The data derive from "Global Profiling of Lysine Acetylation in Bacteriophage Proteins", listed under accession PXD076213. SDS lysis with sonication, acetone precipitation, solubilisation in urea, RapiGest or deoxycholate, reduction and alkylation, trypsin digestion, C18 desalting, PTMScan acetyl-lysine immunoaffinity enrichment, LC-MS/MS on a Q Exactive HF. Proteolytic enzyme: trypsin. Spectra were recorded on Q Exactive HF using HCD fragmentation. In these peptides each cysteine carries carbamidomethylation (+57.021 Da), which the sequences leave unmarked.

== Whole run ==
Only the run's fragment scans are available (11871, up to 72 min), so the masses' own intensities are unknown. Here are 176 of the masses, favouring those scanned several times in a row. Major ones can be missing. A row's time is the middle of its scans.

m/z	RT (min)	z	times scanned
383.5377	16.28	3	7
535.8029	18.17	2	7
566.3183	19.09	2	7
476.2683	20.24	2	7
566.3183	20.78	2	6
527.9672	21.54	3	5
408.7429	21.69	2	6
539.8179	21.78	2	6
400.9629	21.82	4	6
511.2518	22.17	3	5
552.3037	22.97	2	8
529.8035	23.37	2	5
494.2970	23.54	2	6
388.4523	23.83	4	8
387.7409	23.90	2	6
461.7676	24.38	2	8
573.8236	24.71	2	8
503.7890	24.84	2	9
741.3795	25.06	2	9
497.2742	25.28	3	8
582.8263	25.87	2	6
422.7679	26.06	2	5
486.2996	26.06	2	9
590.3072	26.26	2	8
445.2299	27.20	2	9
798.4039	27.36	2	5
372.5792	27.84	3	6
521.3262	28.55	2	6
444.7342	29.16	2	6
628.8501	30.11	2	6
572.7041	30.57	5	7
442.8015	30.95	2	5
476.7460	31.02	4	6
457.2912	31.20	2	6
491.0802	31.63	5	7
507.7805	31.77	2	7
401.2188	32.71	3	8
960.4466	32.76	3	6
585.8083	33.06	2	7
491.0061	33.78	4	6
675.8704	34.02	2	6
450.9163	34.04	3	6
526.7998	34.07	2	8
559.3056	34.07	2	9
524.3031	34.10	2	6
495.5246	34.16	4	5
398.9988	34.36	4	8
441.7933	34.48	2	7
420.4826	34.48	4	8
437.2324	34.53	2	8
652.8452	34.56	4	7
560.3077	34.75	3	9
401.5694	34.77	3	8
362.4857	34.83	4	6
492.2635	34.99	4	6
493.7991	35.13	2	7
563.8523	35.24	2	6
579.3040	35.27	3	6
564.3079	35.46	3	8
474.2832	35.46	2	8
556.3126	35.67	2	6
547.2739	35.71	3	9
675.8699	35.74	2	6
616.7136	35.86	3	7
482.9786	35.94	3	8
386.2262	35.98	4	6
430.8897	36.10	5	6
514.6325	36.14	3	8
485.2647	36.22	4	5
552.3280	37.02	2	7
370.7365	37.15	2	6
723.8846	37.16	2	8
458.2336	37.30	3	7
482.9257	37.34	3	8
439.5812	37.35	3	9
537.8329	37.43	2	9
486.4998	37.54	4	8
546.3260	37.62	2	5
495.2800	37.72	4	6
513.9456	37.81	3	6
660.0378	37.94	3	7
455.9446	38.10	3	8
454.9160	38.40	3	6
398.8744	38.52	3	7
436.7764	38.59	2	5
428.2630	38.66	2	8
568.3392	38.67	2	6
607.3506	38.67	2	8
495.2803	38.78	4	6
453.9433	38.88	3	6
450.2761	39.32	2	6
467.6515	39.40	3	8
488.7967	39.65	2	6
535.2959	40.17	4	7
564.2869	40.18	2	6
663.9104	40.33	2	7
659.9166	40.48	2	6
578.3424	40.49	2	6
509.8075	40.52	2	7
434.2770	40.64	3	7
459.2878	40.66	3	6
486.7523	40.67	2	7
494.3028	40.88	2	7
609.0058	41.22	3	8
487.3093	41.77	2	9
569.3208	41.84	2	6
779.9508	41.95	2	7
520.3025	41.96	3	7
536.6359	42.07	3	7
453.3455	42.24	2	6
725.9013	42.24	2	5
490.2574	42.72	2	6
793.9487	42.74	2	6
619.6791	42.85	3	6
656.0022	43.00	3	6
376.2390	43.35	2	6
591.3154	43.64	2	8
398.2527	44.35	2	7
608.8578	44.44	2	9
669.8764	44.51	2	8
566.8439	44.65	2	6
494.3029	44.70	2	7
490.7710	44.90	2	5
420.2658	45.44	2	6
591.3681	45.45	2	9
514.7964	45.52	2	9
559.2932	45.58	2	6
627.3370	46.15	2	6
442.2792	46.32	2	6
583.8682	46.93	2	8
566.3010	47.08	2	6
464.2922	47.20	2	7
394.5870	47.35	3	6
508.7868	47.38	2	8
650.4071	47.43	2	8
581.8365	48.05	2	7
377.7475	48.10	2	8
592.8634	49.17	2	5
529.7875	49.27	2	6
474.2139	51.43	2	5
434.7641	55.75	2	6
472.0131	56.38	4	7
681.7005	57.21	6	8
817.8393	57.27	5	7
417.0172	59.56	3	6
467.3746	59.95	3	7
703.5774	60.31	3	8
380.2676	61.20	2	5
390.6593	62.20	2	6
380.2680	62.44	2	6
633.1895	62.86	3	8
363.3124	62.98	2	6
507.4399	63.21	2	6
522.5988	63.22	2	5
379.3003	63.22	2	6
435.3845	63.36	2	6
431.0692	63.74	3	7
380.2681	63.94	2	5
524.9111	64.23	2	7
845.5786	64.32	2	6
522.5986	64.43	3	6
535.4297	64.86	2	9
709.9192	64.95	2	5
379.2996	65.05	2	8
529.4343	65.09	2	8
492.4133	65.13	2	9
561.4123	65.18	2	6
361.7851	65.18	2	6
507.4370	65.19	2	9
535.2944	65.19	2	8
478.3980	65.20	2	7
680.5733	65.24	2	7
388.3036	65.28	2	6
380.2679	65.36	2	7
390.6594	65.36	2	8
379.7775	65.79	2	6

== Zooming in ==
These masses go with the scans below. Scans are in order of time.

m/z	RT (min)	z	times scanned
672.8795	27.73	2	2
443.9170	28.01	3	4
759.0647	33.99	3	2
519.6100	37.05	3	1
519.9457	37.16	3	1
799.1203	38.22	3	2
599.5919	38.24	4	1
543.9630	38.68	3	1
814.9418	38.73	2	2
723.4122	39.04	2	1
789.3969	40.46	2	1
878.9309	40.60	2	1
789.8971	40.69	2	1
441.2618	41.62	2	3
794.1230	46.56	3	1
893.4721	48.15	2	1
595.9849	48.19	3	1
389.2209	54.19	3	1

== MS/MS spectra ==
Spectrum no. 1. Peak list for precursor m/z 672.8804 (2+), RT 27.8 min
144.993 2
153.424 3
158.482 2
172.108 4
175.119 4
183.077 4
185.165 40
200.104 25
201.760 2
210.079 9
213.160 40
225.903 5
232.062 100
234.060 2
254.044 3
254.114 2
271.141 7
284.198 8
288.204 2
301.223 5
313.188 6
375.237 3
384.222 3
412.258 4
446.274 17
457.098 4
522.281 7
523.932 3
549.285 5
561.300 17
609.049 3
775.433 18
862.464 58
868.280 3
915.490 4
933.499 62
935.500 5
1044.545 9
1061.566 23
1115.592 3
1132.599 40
Matches:
  VLAQASTLDASLR, secure, 99%
Peak assignments:
175.119: y1
288.204: y2
375.237: y3
446.274: y4
561.300: y5
775.433: y7
862.464: y8
933.499: y9
1061.566: y10
1132.599: y11
213.160: b2
284.198: b3
412.258: b4
915.490: y9-H2O
1044.545: y10-NH3
522.281: y10-H2O^2
185.165: a2
172.108: int AQ-CO
200.104: int AQ
271.141: int AQA
313.188: int LAQ

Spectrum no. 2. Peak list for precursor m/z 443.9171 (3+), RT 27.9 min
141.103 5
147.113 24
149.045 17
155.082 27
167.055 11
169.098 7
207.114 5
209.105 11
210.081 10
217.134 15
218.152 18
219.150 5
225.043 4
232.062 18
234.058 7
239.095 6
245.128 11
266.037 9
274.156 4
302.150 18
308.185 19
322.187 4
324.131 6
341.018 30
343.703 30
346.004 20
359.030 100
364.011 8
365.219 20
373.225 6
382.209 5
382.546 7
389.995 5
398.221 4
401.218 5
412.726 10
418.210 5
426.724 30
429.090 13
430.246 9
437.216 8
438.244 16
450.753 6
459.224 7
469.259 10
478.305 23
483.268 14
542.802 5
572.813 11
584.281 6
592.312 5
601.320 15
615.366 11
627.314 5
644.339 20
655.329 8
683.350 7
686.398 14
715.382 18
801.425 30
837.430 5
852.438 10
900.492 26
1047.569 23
Matches:
  KGPFVDAHLFAK, secure, 99%
Peak assignments:
147.113: y1
218.152: y2
365.219: y3
478.305: y4
615.366: y5
308.185: y5^2
686.398: y6
343.703: y6^2
801.425: y7
401.218: y7^2
900.492: y8
450.753: y8^2
1047.569: y9
572.813: y10^2
382.209: y10^3
601.320: y11^2
430.246: b4
644.339: b6
715.382: b7
852.438: b8
426.724: b8^2
483.268: b9^2
592.312: b11^2
169.098: b2-NH3
207.114: b4-NH3^2
627.314: b6-NH3
418.210: b8-NH3^2
438.244: precursor-NH3^3
155.082: int GP
209.105: int AH
217.134: int PF-CO
245.128: int PF
302.150: int GPF
322.187: int AHL
324.131: int DAH
398.221: int HLF
437.216: int DAHL
459.224: int PFVD
469.259: int AHLF
382.546: y10^3 isotope

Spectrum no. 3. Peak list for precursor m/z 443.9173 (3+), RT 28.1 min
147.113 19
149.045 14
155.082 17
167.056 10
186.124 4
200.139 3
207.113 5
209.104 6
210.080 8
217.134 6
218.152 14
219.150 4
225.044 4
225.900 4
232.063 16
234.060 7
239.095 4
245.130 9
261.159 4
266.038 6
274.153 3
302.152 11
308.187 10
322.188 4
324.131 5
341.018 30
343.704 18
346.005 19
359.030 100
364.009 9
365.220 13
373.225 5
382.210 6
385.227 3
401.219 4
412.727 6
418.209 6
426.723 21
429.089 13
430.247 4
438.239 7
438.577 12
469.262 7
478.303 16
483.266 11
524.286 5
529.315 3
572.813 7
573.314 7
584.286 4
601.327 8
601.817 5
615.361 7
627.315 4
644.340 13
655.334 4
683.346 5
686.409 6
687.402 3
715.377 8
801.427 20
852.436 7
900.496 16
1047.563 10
The same precursor as scan 2 and at about the same time. Recurring here: scan 2's y6^2, y7, y7^2, y8, y9, y10^2, y10^3 and y11^2.
Matches:
  KGPFVDAHLFAK, secure, 99%
Peak assignments:
147.113: y1
218.152: y2
365.220: y3
478.303: y4
615.361: y5
308.187: y5^2
686.409: y6
343.704: y6^2
801.427: y7
401.219: y7^2
900.496: y8
1047.563: y9
524.286: y9^2
572.813: y10^2
382.210: y10^3
601.327: y11^2
186.124: b2
430.247: b4
529.315: b5
644.340: b6
715.377: b7
852.436: b8
426.723: b8^2
483.266: b9^2
200.139: y2-H2O
207.113: b4-NH3^2
627.315: b6-NH3
418.209: b8-NH3^2
438.239: precursor-NH3^3
155.082: int GP
209.104: int AH
217.134: int PF-CO
245.130: int PF
261.159: int LF
302.152: int GPF
322.188: int AHL
324.131: int DAH
573.314: y10^2 isotope

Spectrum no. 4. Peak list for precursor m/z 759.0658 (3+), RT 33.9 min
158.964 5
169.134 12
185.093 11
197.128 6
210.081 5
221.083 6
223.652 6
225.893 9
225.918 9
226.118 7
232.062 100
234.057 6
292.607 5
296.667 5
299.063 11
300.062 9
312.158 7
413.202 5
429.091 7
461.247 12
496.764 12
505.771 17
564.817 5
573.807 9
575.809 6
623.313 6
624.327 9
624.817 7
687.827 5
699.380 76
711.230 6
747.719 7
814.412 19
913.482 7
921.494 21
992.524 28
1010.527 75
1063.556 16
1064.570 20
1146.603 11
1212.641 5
Matches:
  RPIYLDYAATTPVDPQVAER, probable, 90%
Peak assignments:
699.380: y6
814.412: y7
913.482: y8
1010.527: y9
505.771: y9^2
1212.641: y11
921.494: b7
461.247: b7^2
992.524: b8
496.764: b8^2
1063.556: b9
1146.603: b10-H2O
573.807: b10-H2O^2
624.327: b11-H2O^2
624.817: b11-NH3^2
169.134: int PV-CO
197.128: int PV
226.118: int PQ
312.158: int PVD
413.202: int TPVD

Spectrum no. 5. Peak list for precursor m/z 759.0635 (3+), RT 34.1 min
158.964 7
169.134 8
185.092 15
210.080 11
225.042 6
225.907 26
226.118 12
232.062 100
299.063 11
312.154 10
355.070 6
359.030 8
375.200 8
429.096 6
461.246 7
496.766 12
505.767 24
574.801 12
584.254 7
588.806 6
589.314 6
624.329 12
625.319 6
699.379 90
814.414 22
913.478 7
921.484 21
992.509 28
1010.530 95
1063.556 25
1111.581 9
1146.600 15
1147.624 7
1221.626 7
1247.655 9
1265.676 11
Same precursor as scan 4 and at about the same time. Recurring here: scan 4's b7^2, b8^2, b9, y6, y7, y8, y9 and y9^2.
Matches:
  RPIYLDYAATTPVDPQVAER, probable, 90%
Peak assignments:
375.200: y3
699.379: y6
814.414: y7
913.478: y8
1010.530: y9
505.767: y9^2
1111.581: y10
921.484: b7
461.246: b7^2
496.766: b8^2
1063.556: b9
1146.600: b10-H2O
1247.655: b11-H2O
624.329: b11-H2O^2
226.118: int PQ
312.154: int PVD

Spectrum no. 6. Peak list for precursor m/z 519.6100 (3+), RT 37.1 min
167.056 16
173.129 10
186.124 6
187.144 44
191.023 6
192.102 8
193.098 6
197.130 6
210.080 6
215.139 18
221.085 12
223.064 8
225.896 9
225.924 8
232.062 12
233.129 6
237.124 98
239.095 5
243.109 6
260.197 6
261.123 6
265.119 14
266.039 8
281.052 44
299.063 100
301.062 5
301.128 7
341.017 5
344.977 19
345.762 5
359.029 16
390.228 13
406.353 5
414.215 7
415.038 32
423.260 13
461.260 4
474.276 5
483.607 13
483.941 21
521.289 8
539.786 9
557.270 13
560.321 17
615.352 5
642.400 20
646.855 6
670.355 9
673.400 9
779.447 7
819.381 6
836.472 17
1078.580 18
Matches:
  TYTLNQYIHYLK, secure, 99%
Peak assignments:
260.197: y2
423.260: y3
560.321: y4
673.400: y5
836.472: y6
1078.580: y8
539.786: y8^2
646.855: y10^2
265.119: b2
237.124: a2
414.215: int YIH

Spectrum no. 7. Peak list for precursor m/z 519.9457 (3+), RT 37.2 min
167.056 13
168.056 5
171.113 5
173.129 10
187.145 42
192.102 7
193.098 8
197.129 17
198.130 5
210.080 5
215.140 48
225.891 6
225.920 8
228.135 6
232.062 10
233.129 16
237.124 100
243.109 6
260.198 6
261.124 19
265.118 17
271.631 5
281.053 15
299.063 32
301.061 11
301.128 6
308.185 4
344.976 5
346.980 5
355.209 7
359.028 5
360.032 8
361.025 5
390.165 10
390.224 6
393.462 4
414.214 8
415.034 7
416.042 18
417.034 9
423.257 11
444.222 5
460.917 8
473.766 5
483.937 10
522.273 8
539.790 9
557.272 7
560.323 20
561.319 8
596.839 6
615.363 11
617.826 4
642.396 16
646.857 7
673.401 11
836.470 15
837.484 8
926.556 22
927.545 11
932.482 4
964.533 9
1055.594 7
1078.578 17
Matches:
  TYTLNQYIHYLK picked at isotope +1, secure, 99%
Peak assignments:
260.198: y2
423.257: y3
560.323: y4
673.401: y5
836.470: y6
964.533: y7
1078.578: y8
539.790: y8^2
646.857: y10^2
265.118: b2
237.124: a2
414.214: int YIH

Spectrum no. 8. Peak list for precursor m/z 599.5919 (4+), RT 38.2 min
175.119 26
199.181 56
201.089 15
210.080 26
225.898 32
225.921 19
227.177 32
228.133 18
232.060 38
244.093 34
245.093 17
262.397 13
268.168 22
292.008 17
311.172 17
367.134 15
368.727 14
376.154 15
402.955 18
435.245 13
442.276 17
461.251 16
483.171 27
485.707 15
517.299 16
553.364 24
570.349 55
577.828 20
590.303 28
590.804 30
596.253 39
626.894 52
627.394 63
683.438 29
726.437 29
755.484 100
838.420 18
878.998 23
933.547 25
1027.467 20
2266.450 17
Matches:
  LLDGAVADM(+15.99)QLIAGQKPVVTLAR, probable, 90%
Peak assignments:
175.119: y1
755.484: y7
570.349: y11^2
626.894: y12^2
683.438: y13^2
227.177: b2
442.276: y4-H2O
199.181: a2
228.133: int GAV
244.093: int DGA
627.394: y12^2 isotope

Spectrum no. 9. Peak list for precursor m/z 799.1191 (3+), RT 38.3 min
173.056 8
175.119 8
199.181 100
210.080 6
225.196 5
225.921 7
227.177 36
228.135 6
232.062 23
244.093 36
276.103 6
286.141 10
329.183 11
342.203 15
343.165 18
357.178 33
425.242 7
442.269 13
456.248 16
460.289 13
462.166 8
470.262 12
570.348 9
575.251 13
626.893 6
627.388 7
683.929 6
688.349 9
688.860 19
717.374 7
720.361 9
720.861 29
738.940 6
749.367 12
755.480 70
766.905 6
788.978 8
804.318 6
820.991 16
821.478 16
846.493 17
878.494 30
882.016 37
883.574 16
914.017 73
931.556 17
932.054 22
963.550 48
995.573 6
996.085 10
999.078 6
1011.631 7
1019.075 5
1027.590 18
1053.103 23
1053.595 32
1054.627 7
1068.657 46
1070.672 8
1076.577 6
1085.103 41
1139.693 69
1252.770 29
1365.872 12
The same neutral mass as scan 8, in a different charge state and at about the same time. The peaks in common include that scan's b2, y1, y7, y11^2 and y12^2.
Matches:
  LLDGAVADM(+15.99)QLIAGQKPVVTLAR, secure, 99%
Peak assignments:
175.119: y1
460.289: y4
755.480: y7
883.574: y8
1011.631: y9
1068.657: y10
1139.693: y11
570.348: y11^2
1252.770: y12
626.893: y12^2
1365.872: y13
820.991: y15^2
878.494: y16^2
914.017: y17^2
963.550: y18^2
999.078: y19^2
1027.590: y20^2
1085.103: y21^2
227.177: b2
342.203: b3
470.262: b5
1019.075: b20^2
738.940: y14-NH3^2
788.978: y15-CH4SO^2
846.493: y16-CH4SO^2
882.016: y17-CH4SO^2
931.556: y18-CH4SO^2
995.573: y20-CH4SO^2
1076.577: y21-NH3^2
199.181: a2
442.269: a5
173.056: int DG
228.135: int GAV
244.093: int DGA
276.103: int M(+15.99)Q
286.141: int LDG
343.165: int DGAV
357.178: int LDGA
462.166: int ADM(+15.99)Q
932.054: y18-CH4SO^2 isotope

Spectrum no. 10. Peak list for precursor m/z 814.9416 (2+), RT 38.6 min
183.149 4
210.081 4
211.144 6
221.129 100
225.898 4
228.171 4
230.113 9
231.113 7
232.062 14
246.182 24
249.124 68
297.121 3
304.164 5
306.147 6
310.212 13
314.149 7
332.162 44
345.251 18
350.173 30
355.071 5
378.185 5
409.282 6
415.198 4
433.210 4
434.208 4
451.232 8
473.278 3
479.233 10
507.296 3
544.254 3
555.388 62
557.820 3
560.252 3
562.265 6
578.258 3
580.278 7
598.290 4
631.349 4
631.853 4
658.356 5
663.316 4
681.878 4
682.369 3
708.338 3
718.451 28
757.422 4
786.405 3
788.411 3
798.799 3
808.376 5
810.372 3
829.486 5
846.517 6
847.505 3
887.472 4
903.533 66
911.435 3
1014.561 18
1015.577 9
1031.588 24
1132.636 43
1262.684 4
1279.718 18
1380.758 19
Matches:
  TFTFTQGQYPIVVK, secure, 99%
Peak assignments:
246.182: y2
345.251: y3
555.388: y5
718.451: y6
846.517: y7
903.533: y8
1031.588: y9
1132.636: y10
1279.718: y11
1380.758: y12
249.124: b2
350.173: b3
598.290: b5
911.435: b8
228.171: y2-H2O
829.486: y7-NH3
1014.561: y9-NH3
557.820: y10-H2O^2
1262.684: y11-NH3
631.349: y11-H2O^2
681.878: y12-H2O^2
682.369: y12-NH3^2
231.113: b2-H2O
332.162: b3-H2O
479.233: b4-H2O
580.278: b5-H2O
708.338: b6-H2O
221.129: a2
183.149: int PI-CO
211.144: int PI
230.113: int TQ
310.212: int PIV
314.149: int QGQ
409.282: int PIVV
415.198: int TQGQ
434.208: int FTQG
473.278: int YPIV
631.853: y11-H2O^2 isotope

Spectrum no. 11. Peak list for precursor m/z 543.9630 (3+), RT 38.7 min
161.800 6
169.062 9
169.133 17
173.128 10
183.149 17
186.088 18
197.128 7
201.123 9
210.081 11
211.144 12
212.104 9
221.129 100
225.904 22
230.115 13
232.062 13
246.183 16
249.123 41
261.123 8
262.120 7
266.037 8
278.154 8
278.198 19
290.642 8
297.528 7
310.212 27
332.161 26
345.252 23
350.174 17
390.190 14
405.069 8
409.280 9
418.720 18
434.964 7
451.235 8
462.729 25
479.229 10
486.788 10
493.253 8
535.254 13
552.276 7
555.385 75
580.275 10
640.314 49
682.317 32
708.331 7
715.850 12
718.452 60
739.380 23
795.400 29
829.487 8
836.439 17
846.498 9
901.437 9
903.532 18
Matches:
  TFTFTQGQYPIVVK picked at isotope +1, secure, 99%
Peak assignments:
246.183: y2
345.252: y3
173.128: y3^2
555.385: y5
278.198: y5^2
718.452: y6
846.498: y7
903.532: y8
249.123: b2
350.174: b3
829.487: y7-NH3
332.161: b3-H2O
479.229: b4-H2O
580.275: b5-H2O
708.331: b6-H2O
221.129: a2
183.149: int PI-CO
186.088: int QG
211.144: int PI
212.104: int TQ-H2O
230.115: int TQ
261.123: int YP
310.212: int PIV
409.280: int PIVV

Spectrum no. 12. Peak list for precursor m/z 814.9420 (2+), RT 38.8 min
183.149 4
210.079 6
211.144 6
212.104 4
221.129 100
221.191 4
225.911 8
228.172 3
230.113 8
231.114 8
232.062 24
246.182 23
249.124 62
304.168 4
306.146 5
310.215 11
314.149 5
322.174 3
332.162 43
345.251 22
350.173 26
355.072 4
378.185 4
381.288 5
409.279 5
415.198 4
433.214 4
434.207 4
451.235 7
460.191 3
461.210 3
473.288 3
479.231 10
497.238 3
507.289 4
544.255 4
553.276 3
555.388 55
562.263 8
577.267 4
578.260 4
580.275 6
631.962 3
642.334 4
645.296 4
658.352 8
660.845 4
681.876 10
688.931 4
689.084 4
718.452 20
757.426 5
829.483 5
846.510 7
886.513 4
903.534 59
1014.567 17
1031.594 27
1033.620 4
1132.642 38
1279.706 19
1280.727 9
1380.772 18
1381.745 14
Same precursor as scan 10 and at about the same time. Recurring here: scan 10's y5, y6, y7, y8, y9, y10, y11 and y12.
Matches:
  TFTFTQGQYPIVVK, secure, 99%
Peak assignments:
246.182: y2
345.251: y3
555.388: y5
718.452: y6
846.510: y7
903.534: y8
1031.594: y9
1132.642: y10
1279.706: y11
1380.772: y12
249.124: b2
350.173: b3
497.238: b4
228.172: y2-H2O
829.483: y7-NH3
886.513: y8-NH3
1014.567: y9-NH3
681.876: y12-H2O^2
231.114: b2-H2O
332.162: b3-H2O
479.231: b4-H2O
580.275: b5-H2O
221.129: a2
322.174: a3
183.149: int PI-CO
211.144: int PI
212.104: int TQ-H2O
230.113: int TQ
310.215: int PIV
314.149: int QGQ
415.198: int TQGQ
434.207: int FTQG

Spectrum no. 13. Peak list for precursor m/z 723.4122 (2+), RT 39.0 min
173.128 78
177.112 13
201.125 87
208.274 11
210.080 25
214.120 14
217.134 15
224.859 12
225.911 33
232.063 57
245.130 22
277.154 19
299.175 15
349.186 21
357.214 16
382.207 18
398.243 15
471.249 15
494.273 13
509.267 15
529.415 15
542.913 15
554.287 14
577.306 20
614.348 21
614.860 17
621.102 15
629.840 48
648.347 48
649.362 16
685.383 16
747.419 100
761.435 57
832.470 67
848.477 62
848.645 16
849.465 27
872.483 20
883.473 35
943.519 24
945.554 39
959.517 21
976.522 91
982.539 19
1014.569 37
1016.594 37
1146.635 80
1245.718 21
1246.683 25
Matches:
  TVVGLQTPLTNFR, probable, 95%
Peak assignments:
747.419: y6
848.477: y7
976.522: y8
1146.635: y10
1245.718: y11
201.125: b2
357.214: b4
959.517: y8-NH3
614.348: y11-H2O^2
173.128: a2
299.175: int GLQ
398.243: int VGLQ

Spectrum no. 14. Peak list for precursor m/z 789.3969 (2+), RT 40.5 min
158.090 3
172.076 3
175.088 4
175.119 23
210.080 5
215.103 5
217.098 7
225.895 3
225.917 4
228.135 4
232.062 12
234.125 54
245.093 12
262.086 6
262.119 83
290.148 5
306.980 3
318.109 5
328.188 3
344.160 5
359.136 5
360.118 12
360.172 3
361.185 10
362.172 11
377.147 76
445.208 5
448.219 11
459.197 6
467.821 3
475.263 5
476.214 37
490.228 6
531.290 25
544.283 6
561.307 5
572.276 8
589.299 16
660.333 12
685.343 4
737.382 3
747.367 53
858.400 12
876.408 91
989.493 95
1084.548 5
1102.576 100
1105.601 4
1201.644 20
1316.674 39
Matches:
  NFDVLIESEGLADR, secure, 99%
Peak assignments:
175.119: y1
290.148: y2
361.185: y3
531.290: y5
660.333: y6
747.367: y7
876.408: y8
989.493: y9
1102.576: y10
1201.644: y11
1316.674: y12
262.119: b2
377.147: b3
476.214: b4
589.299: b5
158.090: y1-NH3
344.160: y3-NH3
858.400: y8-H2O
245.093: b2-NH3
359.136: b3-H2O
360.118: b3-NH3
572.276: b5-NH3
234.125: a2
448.219: a4
561.307: a5
215.103: int DV
328.188: int DVL
362.172: int FDV

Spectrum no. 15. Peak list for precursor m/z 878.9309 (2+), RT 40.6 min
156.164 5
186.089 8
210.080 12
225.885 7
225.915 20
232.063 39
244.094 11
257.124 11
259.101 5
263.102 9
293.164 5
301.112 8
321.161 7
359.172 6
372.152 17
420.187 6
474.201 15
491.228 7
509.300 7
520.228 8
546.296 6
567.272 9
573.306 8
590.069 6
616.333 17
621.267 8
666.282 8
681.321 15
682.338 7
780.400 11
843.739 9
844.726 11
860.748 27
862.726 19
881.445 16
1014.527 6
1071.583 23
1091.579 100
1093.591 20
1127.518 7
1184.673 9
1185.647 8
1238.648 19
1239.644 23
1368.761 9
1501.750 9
Matches:
  AGQDFFPLTVNYQEK, secure, 99%
Peak assignments:
567.272: y4
681.321: y5
780.400: y6
881.445: y7
1091.579: y9
546.296: y9^2
1238.648: y10
257.124: b3
372.152: b4
666.282: b6
1239.644: y10 isotope

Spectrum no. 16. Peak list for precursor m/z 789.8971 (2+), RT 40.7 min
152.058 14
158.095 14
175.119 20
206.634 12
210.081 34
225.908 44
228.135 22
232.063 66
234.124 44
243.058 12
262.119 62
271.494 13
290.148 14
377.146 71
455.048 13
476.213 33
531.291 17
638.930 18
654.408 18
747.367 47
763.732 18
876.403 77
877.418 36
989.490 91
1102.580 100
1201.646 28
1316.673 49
Matches:
  NFDVLIESEGLADR picked at isotope +1, secure, 99%
Peak assignments:
175.119: y1
290.148: y2
531.291: y5
747.367: y7
876.403: y8
989.490: y9
1102.580: y10
1201.646: y11
1316.673: y12
262.119: b2
377.146: b3
476.213: b4
158.095: y1-NH3
234.124: a2

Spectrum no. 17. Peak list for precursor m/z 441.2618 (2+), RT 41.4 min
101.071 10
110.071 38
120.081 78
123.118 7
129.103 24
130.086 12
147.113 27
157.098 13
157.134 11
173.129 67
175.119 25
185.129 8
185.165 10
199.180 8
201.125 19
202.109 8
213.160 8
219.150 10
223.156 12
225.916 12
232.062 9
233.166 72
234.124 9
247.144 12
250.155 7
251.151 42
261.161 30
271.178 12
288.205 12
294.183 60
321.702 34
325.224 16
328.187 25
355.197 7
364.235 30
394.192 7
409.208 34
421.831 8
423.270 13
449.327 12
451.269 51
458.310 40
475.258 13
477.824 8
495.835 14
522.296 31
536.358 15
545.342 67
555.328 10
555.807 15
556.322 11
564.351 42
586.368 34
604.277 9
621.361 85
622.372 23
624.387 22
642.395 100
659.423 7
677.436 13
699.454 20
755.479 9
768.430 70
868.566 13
Matches:
  IFVLDFK, secure, 99%
Peak assignments:
147.113: y1
294.183: y2
409.208: y3
522.296: y4
621.361: y5
768.430: y6
261.161: b2
129.103: y1-H2O
130.086: y1-NH3
233.166: a2
328.187: int VLD
475.258: int FVLD
120.081: imm(F)
Apparently also in the isolation window: TVLHLIPSGILR [z=3] - y1 175.119, b2 201.125, y2 288.205, b4 451.269, y4 458.310, y5 545.342, b5 564.351, y6 642.395, b6 677.436, y7 755.479, y8 868.566

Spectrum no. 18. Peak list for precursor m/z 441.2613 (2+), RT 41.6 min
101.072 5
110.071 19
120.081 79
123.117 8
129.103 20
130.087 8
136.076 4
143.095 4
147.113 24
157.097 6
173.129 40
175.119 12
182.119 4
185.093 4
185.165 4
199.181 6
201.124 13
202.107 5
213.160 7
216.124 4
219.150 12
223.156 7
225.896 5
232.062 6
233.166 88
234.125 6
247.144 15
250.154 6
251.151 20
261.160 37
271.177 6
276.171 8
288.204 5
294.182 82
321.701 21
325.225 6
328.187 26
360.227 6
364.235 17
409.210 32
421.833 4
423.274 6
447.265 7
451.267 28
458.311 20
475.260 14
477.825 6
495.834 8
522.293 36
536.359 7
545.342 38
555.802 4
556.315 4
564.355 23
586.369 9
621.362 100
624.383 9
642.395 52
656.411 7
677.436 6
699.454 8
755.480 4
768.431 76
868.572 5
Same precursor as scan 17 and at about the same time. Recurring here: scan 17's b2, y1, y2, y3, y4, y5 and y6.
Matches:
  IFVLDFK, secure, 99%
Peak assignments:
147.113: y1
294.182: y2
409.210: y3
522.293: y4
621.362: y5
768.431: y6
261.160: b2
360.227: b3
129.103: y1-H2O
130.087: y1-NH3
276.171: y2-H2O
233.166: a2
185.165: int VL-CO
213.160: int VL
219.150: int FV-CO
247.144: int FV
328.187: int VLD
475.260: int FVLD
120.081: imm(F)
Apparently also in the isolation window: TVLHLIPSGILR [z=3] - y1 175.119, b2 201.124, y2 288.204, b4 451.267, y4 458.311, y5 545.342, b5 564.355, y6 642.395, b6 677.436, y7 755.480

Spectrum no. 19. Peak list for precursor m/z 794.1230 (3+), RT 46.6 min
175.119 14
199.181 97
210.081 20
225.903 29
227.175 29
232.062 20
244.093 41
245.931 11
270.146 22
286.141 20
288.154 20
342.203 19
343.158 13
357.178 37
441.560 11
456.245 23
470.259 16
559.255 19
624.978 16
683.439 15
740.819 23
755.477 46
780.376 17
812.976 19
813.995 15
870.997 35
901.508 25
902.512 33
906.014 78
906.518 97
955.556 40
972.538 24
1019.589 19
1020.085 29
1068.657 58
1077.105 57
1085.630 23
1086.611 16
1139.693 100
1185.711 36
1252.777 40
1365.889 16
Matches:
  LLDGAVADMQLIAGQKPVVTLAR picked at isotope +1, secure, 99%
Peak assignments:
175.119: y1
755.477: y7
1068.657: y10
1139.693: y11
1252.777: y12
683.439: y13^2
812.976: y15^2
906.014: y17^2
955.556: y18^2
1019.589: y20^2
1077.105: y21^2
227.175: b2
342.203: b3
470.259: b5
199.181: a2
244.093: int DGA
286.141: int LDG
357.178: int LDGA
906.518: y17^2 isotope
1020.085: y20^2 isotope

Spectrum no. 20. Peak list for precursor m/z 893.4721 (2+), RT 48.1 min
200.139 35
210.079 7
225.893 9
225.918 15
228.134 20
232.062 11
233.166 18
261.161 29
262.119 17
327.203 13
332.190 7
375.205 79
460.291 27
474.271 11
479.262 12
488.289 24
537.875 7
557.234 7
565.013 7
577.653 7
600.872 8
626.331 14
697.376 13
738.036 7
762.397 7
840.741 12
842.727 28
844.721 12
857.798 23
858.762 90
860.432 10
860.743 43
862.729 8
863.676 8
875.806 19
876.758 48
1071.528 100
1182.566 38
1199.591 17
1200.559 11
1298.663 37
Matches:
  LFNIVQPNYAFFGQK, secure, 99%
Peak assignments:
332.190: y3
479.262: y4
626.331: y5
697.376: y6
860.432: y7
1071.528: y9
1199.591: y10
1298.663: y11
261.161: b2
375.205: b3
488.289: b4
1182.566: y10-NH3
233.166: a2
460.291: a4
200.139: int NI-CO
228.134: int NI
262.119: int FN
327.203: int NIV
474.271: int FNIV

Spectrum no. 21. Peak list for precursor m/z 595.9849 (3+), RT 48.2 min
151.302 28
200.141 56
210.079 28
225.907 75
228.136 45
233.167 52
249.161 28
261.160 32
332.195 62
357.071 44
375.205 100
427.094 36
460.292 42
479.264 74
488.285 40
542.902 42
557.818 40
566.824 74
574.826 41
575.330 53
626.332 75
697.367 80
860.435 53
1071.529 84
Same neutral mass as scan 20, at another charge and at about the same time. The peaks in common include scan 20's b3, b4, y3, y4, y5, y6, y7 and y9.
Matches:
  LFNIVQPNYAFFGQK, secure, 99%
Peak assignments:
332.195: y3
479.264: y4
626.332: y5
697.367: y6
860.435: y7
1071.529: y9
261.160: b2
375.205: b3
488.285: b4
233.167: a2
460.292: a4
200.141: int NI-CO
228.136: int NI

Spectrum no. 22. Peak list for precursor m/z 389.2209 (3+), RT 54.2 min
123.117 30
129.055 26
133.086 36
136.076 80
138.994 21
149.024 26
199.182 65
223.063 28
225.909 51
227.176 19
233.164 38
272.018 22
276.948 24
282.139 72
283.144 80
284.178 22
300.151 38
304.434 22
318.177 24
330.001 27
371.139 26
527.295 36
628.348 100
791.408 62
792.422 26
Matches: no reliable match

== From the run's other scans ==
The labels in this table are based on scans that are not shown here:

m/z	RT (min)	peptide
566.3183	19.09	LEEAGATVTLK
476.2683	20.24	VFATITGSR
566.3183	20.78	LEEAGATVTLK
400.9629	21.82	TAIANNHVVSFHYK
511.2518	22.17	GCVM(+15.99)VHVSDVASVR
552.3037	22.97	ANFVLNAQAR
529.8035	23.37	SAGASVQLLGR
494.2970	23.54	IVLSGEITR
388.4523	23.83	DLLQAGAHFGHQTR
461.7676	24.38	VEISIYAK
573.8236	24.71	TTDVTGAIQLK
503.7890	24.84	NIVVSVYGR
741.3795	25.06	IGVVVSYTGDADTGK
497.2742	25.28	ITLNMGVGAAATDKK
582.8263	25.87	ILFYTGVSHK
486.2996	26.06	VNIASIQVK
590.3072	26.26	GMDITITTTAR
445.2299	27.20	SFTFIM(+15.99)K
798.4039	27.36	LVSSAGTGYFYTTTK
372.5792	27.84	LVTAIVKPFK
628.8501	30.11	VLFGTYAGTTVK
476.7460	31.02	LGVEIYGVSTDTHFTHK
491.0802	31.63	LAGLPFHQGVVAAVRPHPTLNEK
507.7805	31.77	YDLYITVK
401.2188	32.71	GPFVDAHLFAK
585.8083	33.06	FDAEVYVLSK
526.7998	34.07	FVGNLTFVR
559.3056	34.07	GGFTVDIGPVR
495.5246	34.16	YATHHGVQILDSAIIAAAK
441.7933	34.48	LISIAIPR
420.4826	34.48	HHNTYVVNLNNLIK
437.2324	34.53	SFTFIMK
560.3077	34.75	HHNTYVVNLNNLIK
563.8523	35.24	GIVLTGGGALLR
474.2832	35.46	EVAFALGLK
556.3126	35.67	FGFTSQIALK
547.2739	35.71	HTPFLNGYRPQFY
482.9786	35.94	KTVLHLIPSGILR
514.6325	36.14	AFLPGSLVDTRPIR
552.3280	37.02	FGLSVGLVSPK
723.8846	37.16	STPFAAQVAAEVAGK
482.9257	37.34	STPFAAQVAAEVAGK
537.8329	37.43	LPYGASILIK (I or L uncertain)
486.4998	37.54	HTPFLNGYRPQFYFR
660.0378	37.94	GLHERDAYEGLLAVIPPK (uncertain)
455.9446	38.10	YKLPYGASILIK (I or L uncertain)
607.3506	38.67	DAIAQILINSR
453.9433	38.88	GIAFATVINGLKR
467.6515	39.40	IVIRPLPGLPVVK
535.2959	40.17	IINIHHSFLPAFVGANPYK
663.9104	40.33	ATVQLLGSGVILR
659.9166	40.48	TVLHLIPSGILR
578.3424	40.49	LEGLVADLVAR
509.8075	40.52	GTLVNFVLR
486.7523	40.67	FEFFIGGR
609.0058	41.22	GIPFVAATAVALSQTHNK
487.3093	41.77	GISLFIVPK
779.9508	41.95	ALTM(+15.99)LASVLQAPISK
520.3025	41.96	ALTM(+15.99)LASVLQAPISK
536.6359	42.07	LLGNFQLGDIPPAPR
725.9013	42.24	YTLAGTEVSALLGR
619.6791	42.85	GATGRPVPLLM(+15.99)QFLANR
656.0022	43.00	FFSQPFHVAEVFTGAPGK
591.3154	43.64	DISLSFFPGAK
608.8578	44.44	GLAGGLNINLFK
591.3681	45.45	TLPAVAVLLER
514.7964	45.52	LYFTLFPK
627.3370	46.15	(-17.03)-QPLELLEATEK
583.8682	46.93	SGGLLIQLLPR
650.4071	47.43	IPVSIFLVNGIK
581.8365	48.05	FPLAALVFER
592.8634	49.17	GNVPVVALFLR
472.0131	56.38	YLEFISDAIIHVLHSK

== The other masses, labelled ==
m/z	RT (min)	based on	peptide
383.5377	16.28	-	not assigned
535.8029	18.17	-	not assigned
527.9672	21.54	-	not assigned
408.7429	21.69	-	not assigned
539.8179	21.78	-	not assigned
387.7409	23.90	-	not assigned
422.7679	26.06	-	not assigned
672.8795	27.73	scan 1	VLAQASTLDASLR
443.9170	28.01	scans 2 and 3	KGPFVDAHLFAK
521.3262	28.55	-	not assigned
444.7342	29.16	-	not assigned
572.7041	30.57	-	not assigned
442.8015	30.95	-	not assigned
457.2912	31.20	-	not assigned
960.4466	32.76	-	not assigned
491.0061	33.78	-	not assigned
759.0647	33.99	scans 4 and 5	RPIYLDYAATTPVDPQVAER
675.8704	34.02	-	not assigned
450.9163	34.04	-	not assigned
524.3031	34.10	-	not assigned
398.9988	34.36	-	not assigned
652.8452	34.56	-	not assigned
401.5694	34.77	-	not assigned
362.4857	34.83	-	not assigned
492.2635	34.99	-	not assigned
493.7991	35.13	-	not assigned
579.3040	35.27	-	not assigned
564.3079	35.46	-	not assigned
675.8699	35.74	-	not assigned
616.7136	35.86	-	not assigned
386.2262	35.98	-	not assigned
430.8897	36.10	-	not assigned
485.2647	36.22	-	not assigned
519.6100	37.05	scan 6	TYTLNQYIHYLK
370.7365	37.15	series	likely a PEG-type polymer or detergent, in a series 44.026 Da apart in neutral mass
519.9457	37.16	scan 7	TYTLNQYIHYLK picked at isotope +1
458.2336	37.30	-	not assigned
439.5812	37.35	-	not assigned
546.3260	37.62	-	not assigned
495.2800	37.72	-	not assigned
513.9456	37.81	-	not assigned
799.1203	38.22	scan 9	LLDGAVADM(+15.99)QLIAGQKPVVTLAR
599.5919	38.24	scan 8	LLDGAVADM(+15.99)QLIAGQKPVVTLAR
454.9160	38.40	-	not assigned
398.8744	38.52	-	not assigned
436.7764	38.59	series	likely a PEG-type polymer or detergent, in a series 44.026 Da apart in neutral mass
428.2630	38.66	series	likely a PEG-type polymer or detergent, in a series 44.026 Da apart in neutral mass
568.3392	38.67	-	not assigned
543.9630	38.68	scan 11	TFTFTQGQYPIVVK picked at isotope +1
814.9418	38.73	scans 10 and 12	TFTFTQGQYPIVVK
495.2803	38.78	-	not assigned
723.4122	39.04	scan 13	TVVGLQTPLTNFR
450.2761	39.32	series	likely a PEG-type polymer or detergent, in a series 44.026 Da apart in neutral mass
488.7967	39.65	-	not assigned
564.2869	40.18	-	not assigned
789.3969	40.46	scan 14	NFDVLIESEGLADR
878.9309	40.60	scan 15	AGQDFFPLTVNYQEK
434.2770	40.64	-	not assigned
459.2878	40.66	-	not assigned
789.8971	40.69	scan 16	NFDVLIESEGLADR picked at isotope +1
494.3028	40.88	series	likely a PEG-type polymer or detergent, in a series 44.026 Da apart in neutral mass
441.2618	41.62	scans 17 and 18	IFVLDFK
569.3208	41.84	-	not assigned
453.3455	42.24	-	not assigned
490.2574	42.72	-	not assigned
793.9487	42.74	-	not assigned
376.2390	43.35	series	likely a PEG-type polymer or detergent, in a series 44.026 Da apart in neutral mass
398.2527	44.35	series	likely a PEG-type polymer or detergent, in a series 44.026 Da apart in neutral mass
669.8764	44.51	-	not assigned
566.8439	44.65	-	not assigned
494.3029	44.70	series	likely a PEG-type polymer or detergent, in a series 44.026 Da apart in neutral mass
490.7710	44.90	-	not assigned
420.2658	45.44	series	likely a PEG-type polymer or detergent, in a series 44.026 Da apart in neutral mass
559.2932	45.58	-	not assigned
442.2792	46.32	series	likely a PEG-type polymer or detergent, in a series 44.026 Da apart in neutral mass
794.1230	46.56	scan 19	LLDGAVADMQLIAGQKPVVTLAR picked at isotope +1
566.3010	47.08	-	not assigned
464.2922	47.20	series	likely a PEG-type polymer or detergent, in a series 44.026 Da apart in neutral mass
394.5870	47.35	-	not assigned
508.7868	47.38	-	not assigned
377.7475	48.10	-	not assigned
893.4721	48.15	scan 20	LFNIVQPNYAFFGQK
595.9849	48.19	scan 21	LFNIVQPNYAFFGQK
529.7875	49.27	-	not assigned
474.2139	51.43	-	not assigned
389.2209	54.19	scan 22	not assigned
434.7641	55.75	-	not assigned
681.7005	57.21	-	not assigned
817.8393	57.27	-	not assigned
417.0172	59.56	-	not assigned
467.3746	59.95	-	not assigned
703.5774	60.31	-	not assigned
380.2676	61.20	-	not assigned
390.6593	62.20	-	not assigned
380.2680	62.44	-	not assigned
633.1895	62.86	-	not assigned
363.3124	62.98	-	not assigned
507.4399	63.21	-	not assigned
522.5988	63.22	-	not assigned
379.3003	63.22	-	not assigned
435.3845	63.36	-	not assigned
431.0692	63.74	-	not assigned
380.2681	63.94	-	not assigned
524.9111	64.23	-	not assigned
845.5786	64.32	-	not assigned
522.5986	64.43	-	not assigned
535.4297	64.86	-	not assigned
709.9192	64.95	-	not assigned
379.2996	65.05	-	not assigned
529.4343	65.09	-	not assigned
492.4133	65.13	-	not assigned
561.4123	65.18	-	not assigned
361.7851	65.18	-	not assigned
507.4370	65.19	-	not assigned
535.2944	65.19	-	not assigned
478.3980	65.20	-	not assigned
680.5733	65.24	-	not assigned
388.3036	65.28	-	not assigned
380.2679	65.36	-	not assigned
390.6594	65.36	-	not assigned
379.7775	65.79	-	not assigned